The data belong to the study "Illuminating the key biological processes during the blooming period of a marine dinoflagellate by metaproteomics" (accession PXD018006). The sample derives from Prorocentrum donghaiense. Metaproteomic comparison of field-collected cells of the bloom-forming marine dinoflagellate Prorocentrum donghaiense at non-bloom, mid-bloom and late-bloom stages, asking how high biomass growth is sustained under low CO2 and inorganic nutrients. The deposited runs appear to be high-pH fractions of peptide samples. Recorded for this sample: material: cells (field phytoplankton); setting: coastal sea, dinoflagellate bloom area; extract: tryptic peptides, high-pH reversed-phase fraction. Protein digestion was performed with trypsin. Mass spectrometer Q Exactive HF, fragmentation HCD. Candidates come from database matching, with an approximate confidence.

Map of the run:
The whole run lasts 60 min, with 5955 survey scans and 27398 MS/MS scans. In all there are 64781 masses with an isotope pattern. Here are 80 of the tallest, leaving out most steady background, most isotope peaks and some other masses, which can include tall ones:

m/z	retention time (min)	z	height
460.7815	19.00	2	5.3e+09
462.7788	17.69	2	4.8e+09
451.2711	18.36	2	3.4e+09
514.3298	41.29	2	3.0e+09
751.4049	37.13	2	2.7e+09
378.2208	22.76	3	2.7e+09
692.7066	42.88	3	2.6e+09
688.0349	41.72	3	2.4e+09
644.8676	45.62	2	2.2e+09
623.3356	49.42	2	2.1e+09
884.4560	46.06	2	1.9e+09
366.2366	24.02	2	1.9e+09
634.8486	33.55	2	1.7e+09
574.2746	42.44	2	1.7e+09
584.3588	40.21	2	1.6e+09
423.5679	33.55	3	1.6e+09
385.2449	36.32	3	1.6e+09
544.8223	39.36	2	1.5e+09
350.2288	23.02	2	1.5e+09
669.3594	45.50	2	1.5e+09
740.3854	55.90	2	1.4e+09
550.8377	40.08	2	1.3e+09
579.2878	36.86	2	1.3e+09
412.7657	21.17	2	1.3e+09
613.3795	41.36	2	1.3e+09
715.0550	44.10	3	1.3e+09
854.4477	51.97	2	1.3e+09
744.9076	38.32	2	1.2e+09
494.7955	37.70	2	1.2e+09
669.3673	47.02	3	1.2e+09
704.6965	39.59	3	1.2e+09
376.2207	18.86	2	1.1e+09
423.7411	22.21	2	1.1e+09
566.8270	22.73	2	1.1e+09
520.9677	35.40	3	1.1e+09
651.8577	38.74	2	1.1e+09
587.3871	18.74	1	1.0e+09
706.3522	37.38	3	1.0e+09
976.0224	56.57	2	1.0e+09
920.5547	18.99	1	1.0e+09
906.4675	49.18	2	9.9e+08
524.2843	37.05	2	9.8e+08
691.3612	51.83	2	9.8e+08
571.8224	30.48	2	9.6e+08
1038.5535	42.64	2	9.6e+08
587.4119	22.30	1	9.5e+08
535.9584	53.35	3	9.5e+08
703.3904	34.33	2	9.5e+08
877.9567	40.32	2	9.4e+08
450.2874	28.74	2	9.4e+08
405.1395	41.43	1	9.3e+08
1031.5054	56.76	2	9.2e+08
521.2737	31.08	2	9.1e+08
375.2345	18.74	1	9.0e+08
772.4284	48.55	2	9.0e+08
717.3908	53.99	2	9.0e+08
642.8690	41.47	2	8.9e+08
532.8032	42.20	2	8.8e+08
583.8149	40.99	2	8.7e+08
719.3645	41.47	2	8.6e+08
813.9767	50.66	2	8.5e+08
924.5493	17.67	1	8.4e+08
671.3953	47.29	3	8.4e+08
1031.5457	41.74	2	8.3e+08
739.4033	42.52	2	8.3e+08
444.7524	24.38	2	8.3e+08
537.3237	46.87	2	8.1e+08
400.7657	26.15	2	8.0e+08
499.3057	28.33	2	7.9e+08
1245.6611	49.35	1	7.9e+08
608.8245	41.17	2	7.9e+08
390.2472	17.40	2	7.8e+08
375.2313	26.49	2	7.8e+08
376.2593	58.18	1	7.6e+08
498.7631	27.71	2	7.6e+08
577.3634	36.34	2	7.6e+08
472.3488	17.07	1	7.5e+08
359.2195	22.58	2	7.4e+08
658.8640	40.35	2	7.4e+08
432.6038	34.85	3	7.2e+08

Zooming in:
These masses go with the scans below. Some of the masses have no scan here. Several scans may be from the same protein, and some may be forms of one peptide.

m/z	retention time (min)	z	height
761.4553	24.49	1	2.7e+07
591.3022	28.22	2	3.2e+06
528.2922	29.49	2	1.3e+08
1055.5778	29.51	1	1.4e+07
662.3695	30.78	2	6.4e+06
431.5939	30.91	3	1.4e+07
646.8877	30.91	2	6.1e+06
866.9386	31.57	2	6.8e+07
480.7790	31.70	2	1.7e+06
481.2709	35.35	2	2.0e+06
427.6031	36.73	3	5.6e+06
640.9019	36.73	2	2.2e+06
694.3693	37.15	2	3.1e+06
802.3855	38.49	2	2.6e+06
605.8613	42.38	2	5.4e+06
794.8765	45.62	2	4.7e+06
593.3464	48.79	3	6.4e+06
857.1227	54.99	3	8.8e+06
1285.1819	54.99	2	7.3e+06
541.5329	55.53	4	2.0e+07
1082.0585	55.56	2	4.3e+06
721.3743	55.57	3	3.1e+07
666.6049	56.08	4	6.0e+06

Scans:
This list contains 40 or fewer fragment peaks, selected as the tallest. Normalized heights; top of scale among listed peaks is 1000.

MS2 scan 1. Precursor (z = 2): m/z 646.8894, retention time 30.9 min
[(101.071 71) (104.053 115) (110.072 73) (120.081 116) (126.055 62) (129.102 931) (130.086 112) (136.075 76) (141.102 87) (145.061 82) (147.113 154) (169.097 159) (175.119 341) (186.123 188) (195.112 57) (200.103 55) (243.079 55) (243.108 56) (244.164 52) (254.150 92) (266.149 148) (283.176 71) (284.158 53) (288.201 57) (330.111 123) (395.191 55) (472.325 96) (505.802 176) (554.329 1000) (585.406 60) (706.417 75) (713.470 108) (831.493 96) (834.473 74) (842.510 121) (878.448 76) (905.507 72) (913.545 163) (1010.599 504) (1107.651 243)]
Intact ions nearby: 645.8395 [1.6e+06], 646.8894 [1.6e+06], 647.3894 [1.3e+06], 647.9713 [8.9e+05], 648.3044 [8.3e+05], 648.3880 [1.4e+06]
Suggested sequence: GKPPAEQIALLR - 0.99
Interpreted peaks: 101.071 Q immonium; 169.097 b2-NH3; 175.119 y1; 186.123 b2; 195.112 internal PP; 266.149 b3-NH3; 283.176 b3; 288.201 y2; 395.191 internal PPAE; 472.325 y4; 505.802 y9^2+; 554.329 y10^2+; 585.406 y5; 713.470 y6; 842.510 y7; 913.545 y8; 1010.599 y9; 1107.651 y10

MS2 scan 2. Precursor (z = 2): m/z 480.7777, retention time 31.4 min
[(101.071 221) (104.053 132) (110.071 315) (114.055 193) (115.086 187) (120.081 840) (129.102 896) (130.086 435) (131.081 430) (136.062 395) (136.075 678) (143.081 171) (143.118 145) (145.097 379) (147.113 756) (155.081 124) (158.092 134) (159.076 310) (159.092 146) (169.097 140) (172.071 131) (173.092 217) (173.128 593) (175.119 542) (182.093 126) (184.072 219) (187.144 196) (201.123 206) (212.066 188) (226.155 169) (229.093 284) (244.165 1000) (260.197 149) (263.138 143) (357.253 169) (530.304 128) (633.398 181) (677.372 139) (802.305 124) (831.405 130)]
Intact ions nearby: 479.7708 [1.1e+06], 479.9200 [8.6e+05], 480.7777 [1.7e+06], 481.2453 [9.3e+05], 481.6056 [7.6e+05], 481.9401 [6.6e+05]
Suggested sequence: NNVYLLPK - 0.99
Interpreted peaks: 129.102 y1-H2O; 130.086 y1-NH3; 136.075 Y immonium; 147.113 y1; 212.066 b2-NH3; 226.155 y2-H2O; 229.093 b2; 244.165 y2; 357.253 y3; 633.398 y5

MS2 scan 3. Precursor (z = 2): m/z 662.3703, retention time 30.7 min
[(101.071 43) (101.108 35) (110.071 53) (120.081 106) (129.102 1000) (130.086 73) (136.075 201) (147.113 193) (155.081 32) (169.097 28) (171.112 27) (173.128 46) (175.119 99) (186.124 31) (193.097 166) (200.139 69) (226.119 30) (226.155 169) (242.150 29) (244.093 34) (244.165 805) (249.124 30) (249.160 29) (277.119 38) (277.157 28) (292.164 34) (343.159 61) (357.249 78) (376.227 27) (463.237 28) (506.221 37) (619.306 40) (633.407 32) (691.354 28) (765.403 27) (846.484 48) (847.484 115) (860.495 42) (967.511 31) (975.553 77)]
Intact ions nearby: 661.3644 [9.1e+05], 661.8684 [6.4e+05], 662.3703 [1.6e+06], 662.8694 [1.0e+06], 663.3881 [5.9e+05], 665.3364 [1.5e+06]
Suggested sequence: not identified

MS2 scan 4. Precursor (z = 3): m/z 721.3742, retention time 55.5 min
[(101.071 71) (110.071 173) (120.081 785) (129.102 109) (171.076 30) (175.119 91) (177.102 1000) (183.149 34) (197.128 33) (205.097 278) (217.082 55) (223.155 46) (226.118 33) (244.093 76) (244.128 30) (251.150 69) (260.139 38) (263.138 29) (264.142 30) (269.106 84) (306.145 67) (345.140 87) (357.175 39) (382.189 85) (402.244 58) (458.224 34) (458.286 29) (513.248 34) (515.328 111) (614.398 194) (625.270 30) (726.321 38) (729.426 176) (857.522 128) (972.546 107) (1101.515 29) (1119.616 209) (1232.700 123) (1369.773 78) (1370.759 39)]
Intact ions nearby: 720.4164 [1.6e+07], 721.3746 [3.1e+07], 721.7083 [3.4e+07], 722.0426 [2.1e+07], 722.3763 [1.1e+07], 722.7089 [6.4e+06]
Suggested sequence: GFTDQLMHLFDKDVLNLR - 0.99
Interpreted peaks: 101.071 Q immonium; 110.071 H immonium; 120.081 F immonium; 175.119 y1; 177.102 a2; 205.097 b2; 217.082 internal TD; 223.155 internal HL-CO; 244.093 internal DQ; 244.128 internal DK; 251.150 internal HL; 269.106 internal MH; 306.145 b3; 345.140 internal TDQ; 357.175 internal DQL; 382.189 internal LMH; 402.244 y3; 458.224 internal TDQL; 513.248 b9-H2O^2+; 515.328 y4; 614.398 y5; 729.426 y6; 857.522 y7; 972.546 y8; 1119.616 y9; 1232.700 y10

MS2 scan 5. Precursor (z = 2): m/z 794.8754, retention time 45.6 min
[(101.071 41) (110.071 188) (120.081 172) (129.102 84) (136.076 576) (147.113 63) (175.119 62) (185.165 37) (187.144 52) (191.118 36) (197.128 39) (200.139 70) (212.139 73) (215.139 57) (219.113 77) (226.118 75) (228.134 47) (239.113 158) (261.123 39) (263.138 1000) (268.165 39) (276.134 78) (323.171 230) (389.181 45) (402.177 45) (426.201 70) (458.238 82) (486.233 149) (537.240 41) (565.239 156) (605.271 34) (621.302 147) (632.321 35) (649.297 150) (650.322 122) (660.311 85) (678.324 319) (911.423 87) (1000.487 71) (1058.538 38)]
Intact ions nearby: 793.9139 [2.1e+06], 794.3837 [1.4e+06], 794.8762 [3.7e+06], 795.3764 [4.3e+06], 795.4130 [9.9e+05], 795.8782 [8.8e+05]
Suggested sequence: HTYYIPPQYYPF - 0.99
Interpreted peaks: 101.071 Q immonium; 110.071 H immonium; 120.081 F immonium; 136.076 Y immonium; 226.118 internal PQ; 239.113 b2; 261.123 internal YP; 263.138 y2; 323.171 internal PPQ; 389.181 internal PQY; 402.177 b3; 426.201 y3; 486.233 internal PPQY; 565.239 b4; 649.297 internal PPQYY; 660.311 b5-H2O; 678.324 b5; 911.423 y7; 1000.487 b8

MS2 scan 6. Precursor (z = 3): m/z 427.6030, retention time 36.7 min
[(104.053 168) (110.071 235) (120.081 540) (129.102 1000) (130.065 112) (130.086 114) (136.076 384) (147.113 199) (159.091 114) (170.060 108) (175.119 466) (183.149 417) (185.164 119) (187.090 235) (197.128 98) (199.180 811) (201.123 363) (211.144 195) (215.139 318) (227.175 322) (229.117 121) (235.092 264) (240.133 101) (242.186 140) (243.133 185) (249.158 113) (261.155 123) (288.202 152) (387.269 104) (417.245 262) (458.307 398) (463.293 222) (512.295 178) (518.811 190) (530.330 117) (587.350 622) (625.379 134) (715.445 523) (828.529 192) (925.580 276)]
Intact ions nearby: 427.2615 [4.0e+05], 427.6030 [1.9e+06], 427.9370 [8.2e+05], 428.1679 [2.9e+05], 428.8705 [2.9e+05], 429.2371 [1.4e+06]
Suggested sequence: ILEPLKEAVLR - 0.99
Interpreted peaks: 175.119 y1; 199.180 a2; 227.175 b2; 288.202 y2; 387.269 y3; 458.307 y4; 463.293 y8^2+; 518.811 y9-H2O^2+; 587.350 y5; 715.445 y6; 828.529 y7; 925.580 y8

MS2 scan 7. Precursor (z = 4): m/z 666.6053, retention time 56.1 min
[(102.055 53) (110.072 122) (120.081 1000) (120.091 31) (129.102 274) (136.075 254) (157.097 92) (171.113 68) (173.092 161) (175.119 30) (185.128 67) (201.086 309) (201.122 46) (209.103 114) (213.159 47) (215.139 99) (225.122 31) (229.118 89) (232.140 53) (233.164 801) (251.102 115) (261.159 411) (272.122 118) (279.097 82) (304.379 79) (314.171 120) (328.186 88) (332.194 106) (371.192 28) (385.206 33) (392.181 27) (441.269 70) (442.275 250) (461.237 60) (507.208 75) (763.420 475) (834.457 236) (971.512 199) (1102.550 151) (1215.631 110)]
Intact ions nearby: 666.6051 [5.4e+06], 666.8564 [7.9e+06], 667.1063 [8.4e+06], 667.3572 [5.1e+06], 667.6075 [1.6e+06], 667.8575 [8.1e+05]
Suggested sequence: no confident match

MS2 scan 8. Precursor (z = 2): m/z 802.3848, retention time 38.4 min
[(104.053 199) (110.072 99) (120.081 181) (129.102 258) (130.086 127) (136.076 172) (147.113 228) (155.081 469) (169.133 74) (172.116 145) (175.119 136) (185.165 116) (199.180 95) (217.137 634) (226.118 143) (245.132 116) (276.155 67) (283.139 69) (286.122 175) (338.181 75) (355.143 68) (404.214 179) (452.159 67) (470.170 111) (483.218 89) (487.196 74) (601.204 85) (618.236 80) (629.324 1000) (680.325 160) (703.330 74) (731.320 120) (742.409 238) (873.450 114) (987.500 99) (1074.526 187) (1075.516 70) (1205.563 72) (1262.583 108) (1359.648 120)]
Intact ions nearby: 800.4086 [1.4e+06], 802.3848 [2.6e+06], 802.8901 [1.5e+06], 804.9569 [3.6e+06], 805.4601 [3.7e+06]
Suggested sequence: MIPGMSNMLPQGAEK - 0.99
Interpreted peaks: 104.053 M immonium; 129.102 y1-H2O; 130.086 y1-NH3; 147.113 y1; 155.081 internal PG; 217.137 a2; 226.118 internal PQ; 245.132 b2; 276.155 y2; 283.139 internal PQG; 286.122 internal PGM; 404.214 y4; 483.218 internal PQGAE; 487.196 internal PGMSN; 618.236 internal PGMSNM; 629.324 y6; 680.325 y13^2+; 703.330 a7; 731.320 b7; 742.409 y7; 873.450 y8; 987.500 y9; 1074.526 y10; 1205.563 y11; 1262.583 y12; 1359.648 y13

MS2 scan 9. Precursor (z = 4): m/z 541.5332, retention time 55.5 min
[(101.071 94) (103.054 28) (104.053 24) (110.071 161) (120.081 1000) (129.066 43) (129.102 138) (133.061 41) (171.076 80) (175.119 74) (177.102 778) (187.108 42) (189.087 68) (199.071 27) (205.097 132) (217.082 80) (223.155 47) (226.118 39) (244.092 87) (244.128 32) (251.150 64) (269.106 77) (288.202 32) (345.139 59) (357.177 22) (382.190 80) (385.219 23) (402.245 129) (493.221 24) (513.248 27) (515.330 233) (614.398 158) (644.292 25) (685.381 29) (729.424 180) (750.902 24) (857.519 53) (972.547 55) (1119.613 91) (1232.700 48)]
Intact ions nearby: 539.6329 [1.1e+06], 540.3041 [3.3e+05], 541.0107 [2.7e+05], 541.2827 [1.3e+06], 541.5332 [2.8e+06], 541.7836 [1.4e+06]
Suggested sequence: GFTDQLMHLFDKDVLNLR at M+1 - 0.99
Interpreted peaks: 101.071 Q immonium; 104.053 M immonium; 110.071 H immonium; 120.081 F immonium; 175.119 y1; 177.102 a2; 189.087 internal TD-CO; 199.071 internal TD-H2O; 205.097 b2; 217.082 internal TD; 223.155 internal HL-CO; 244.092 internal DQ; 244.128 internal DK; 251.150 internal HL; 269.106 internal MH; 288.202 y2; 345.139 internal TDQ; 357.177 internal DQL; 382.190 internal LMH; 385.219 y3-NH3; 402.245 y3; 513.248 b9-H2O^2+; 515.330 y4; 614.398 y5; 685.381 y11^2+; 729.424 y6; 750.902 y12^2+; 857.519 y7; 972.547 y8; 1119.613 y9; 1232.700 y10

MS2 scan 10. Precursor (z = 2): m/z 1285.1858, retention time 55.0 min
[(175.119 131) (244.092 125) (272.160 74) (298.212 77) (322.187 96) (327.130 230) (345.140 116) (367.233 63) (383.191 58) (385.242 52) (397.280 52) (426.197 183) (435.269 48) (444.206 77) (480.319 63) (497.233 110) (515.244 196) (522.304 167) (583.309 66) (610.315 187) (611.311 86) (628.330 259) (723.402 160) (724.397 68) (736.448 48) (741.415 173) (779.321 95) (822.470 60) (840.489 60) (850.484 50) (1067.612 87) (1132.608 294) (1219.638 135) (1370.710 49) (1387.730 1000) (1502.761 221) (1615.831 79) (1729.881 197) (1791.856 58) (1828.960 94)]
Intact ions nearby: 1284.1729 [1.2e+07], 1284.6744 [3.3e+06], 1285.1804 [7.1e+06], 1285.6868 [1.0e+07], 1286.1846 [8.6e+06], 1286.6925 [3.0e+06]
Suggested sequence: DQTVALLVNLDPASPNANTISLFR - 0.99
Interpreted peaks: 175.119 y1; 244.092 b2; 272.160 internal TVA; 298.212 internal ALL; 322.187 y2; 327.130 b3-H2O; 345.140 b3; 385.242 internal TVAL; 397.280 internal VALL; 426.197 b4-H2O; 435.269 y3; 444.206 b4; 497.233 b5-H2O; 515.244 b5; 522.304 y4; 610.315 b6-H2O; 611.311 b6-NH3; 628.330 b6; 723.402 b7-H2O; 724.397 b7-NH3; 741.415 b7; 822.470 b8-H2O; 840.489 b8; 850.484 y7; 1067.612 b10; 1132.608 y10; 1219.638 y11; 1370.710 y13-NH3; 1387.730 y13; 1502.761 y14; 1615.831 y15; 1729.881 y16; 1828.960 y17

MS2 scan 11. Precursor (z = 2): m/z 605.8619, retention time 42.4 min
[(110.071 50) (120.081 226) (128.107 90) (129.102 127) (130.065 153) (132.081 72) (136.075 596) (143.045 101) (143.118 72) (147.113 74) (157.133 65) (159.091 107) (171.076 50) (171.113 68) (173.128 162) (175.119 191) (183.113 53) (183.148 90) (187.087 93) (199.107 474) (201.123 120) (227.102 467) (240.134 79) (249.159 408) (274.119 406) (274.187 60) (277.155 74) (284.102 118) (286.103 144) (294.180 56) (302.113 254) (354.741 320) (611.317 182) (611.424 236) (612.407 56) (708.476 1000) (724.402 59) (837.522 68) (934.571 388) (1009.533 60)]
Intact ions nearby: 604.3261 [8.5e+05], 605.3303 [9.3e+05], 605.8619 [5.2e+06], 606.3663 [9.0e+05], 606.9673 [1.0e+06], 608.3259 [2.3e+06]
Suggested sequence: LYPEPPLLIR - 0.90
Interpreted peaks: 136.075 Y immonium; 175.119 y1; 199.107 internal PE-CO; 227.102 internal PE; 249.159 a2; 277.155 b2; 354.741 y6^2+; 611.424 y5; 708.476 y6; 837.522 y7; 934.571 y8

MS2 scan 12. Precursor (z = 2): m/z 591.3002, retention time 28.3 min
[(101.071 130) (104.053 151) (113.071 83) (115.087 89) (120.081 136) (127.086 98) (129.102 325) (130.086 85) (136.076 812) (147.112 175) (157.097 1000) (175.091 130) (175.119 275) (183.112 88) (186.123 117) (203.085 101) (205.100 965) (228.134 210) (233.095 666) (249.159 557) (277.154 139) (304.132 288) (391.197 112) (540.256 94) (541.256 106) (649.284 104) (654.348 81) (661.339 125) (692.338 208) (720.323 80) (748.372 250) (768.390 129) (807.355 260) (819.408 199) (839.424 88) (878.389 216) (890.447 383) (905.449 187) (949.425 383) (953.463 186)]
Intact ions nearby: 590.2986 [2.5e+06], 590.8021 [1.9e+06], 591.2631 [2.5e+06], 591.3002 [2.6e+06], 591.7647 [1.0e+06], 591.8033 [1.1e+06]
Suggested sequence: YLNVGNAMTAK - 0.99
Interpreted peaks: 104.053 M immonium; 129.102 y1-H2O; 130.086 y1-NH3; 136.076 Y immonium; 147.112 y1; 249.159 a2; 277.154 b2; 304.132 internal AMT; 391.197 b3; 692.338 y7; 905.449 y9

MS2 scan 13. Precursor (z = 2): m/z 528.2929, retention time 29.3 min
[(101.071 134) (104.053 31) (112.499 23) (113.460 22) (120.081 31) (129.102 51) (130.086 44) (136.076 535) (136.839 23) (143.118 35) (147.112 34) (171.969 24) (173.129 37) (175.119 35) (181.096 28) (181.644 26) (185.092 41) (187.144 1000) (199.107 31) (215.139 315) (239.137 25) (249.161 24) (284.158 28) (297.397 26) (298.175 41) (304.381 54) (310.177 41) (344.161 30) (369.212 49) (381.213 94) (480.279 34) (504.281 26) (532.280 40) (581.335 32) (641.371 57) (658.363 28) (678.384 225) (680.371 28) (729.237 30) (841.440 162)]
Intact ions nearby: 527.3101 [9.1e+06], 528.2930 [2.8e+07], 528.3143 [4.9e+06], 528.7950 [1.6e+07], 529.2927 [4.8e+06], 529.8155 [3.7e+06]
Suggested sequence: TLYPTVAYK - 0.95
Interpreted peaks: 129.102 y1-H2O; 130.086 y1-NH3; 136.076 Y immonium; 147.112 y1; 181.096 internal PT-H2O; 187.144 a2; 199.107 internal PT; 215.139 b2; 298.175 internal PTV; 310.177 y2; 369.212 internal PTVA; 381.213 y3; 480.279 y4; 581.335 y5; 678.384 y6; 841.440 y7

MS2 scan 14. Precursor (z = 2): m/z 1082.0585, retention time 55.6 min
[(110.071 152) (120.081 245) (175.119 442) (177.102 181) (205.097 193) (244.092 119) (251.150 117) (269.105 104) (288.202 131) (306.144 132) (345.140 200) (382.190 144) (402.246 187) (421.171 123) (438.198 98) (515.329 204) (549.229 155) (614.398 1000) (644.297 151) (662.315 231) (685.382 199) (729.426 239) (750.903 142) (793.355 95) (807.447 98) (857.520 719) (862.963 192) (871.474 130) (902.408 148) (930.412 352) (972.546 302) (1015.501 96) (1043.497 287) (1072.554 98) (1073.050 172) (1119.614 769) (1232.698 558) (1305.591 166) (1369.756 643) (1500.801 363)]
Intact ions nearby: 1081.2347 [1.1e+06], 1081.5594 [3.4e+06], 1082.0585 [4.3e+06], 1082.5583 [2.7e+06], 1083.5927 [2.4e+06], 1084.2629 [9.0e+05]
Suggested sequence: GFTDQLMHLFDKDVLNLR at M+1 - 0.99
Interpreted peaks: 110.071 H immonium; 120.081 F immonium; 175.119 y1; 177.102 a2; 205.097 b2; 244.092 internal DQ; 251.150 internal HL; 269.105 internal MH; 288.202 y2; 306.144 b3; 345.140 internal TDQ; 382.190 internal LMH; 402.246 y3; 421.171 b4; 515.329 y4; 549.229 b5; 614.398 y5; 644.297 b6-H2O; 662.315 b6; 685.382 y11^2+; 729.426 y6; 750.903 y12^2+; 793.355 b7; 807.447 y13^2+; 857.520 y7; 862.963 y14-NH3^2+; 871.474 y14^2+; 930.412 b8; 972.546 y8; 1015.501 a9; 1043.497 b9; 1072.554 precursor-H2O^2+; 1073.050 precursor-NH3^2+; 1119.614 y9; 1232.698 y10; 1305.591 b11; 1369.756 y11; 1500.801 y12

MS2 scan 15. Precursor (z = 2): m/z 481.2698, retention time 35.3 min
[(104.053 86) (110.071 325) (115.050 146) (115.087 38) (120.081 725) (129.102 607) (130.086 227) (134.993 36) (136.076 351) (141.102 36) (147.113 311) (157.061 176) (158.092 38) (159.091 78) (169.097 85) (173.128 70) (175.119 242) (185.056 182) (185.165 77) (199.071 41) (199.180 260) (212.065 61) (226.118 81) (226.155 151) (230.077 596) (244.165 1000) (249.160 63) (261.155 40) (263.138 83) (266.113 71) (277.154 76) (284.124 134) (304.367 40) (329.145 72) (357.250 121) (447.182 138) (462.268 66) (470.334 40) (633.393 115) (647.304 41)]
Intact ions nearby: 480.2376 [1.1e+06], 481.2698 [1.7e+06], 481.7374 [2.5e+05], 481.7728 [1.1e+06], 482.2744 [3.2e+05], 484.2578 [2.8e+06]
Suggested sequence: NDVYLLPK - 0.99
Interpreted peaks: 129.102 y1-H2O; 130.086 y1-NH3; 136.076 Y immonium; 147.113 y1; 212.065 b2-H2O; 226.155 y2-H2O; 230.077 b2; 244.165 y2; 249.160 internal YL-CO; 263.138 internal VY; 277.154 internal YL; 329.145 b3; 357.250 y3; 470.334 y4; 633.393 y5

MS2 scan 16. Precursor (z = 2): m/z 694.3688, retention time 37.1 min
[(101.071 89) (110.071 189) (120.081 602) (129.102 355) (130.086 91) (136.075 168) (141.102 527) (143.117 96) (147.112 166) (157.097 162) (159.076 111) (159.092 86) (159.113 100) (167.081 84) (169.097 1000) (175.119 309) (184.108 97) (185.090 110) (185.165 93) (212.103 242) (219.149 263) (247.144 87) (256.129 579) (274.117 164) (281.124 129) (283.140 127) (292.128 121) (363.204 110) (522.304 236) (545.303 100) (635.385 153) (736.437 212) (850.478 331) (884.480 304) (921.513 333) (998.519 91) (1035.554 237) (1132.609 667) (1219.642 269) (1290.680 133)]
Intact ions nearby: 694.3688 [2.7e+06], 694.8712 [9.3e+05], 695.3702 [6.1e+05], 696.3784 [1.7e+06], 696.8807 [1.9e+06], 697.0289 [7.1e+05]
Against scan 10, the neutral mass is about 1181.63 Da lighter. Recurring here: that scan's y1, y4, y7, y10 and y11.
Suggested sequence: PASPNANTISLFR - 0.99
Interpreted peaks: 120.081 F immonium; 141.102 a2; 157.097 internal SP-CO; 159.076 internal AS; 167.081 internal SP-H2O; 169.097 b2; 175.119 y1; 184.108 internal PN-CO; 185.090 internal SP; 212.103 internal PN; 256.129 b3; 283.140 internal PNA; 522.304 y4; 635.385 y5; 736.437 y6; 850.478 y7; 921.513 y8; 1035.554 y9; 1132.609 y10; 1219.642 y11; 1290.680 y12

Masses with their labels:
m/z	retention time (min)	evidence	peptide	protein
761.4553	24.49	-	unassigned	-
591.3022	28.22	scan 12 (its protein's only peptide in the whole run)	YLNVGNAMTAK	Uncharacterized protein (A0ABN9QQV0) (rests on one peptide)
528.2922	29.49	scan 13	TLYPTVAYK	SPRY domain-containing protein (A0ABN9RC63)
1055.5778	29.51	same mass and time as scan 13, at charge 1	TLYPTVAYK	SPRY domain-containing protein (A0ABN9RC63)
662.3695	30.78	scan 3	unassigned	-
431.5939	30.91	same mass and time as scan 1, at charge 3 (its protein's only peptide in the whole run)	GKPPAEQIALLR	Phospholipid/glycerol acyltransferase domain-containing protein (A0ABN9Q7S5) (rests on one peptide)
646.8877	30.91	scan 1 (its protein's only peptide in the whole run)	GKPPAEQIALLR	Phospholipid/glycerol acyltransferase domain-containing protein (A0ABN9Q7S5) (rests on one peptide)
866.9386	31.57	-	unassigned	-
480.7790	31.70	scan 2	NNVYLLPK	Adenosylhomocysteinase (A0ABN9Q852)
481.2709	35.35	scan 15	NDVYLLPK	Adenosylhomocysteinase (A0ABN9Q852) (or a close relative)
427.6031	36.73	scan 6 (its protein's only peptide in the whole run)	ILEPLKEAVLR	Clathrin/coatomer adaptor adaptin-like N-terminal domain-containing protein (A0ABN9VZ93) (rests on one peptide)
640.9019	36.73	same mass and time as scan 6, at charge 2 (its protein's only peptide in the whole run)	ILEPLKEAVLR	Clathrin/coatomer adaptor adaptin-like N-terminal domain-containing protein (A0ABN9VZ93) (rests on one peptide)
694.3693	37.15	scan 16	PASPNANTISLFR	SPRY domain-containing protein (A0ABN9RC63)
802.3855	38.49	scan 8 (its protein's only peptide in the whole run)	MIPGMSNMLPQGAEK	Signal recognition particle 54 kDa protein (A0ABN9TFN8) (rests on one peptide)
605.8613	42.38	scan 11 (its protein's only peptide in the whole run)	LYPEPPLLIR	15-cis-phytoene synthase (A0ABN9UJV0) (rests on one peptide)
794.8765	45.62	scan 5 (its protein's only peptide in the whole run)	HTYYIPPQYYPF	Uncharacterized protein (A0ABN9X5G5) (rests on one peptide)
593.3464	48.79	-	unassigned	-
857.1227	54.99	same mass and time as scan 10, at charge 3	DQTVALLVNLDPASPNANTISLFR	SPRY domain-containing protein (A0ABN9RC63)
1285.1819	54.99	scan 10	DQTVALLVNLDPASPNANTISLFR	SPRY domain-containing protein (A0ABN9RC63)
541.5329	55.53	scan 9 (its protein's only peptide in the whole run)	GFTDQLMHLFDKDVLNLR at M+1	Uncharacterized protein (A0ABN9VYK0) (rests on one peptide)
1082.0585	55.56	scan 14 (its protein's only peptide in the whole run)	GFTDQLMHLFDKDVLNLR at M+1	Uncharacterized protein (A0ABN9VYK0) (rests on one peptide)
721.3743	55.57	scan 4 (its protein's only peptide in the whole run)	GFTDQLMHLFDKDVLNLR	Uncharacterized protein (A0ABN9VYK0) (rests on one peptide)
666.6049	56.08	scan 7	unassigned	-

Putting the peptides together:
- Scans 2 and 15: 2 peptides of Adenosylhomocysteinase (PCOR1329_LOCUS9639, A0ABN9Q852, Prorocentrum cordatum). These scans cover residues 423-430 of its 474 residues. 1 of the peptides could also come from a close relative.
- Scans 10, 13 and 16: 3 peptides of SPRY domain-containing protein (PCOR1329_LOCUS17746, A0ABN9RC63, Prorocentrum cordatum). These scans cover residues 203-226 and 245-253 of its 871 residues.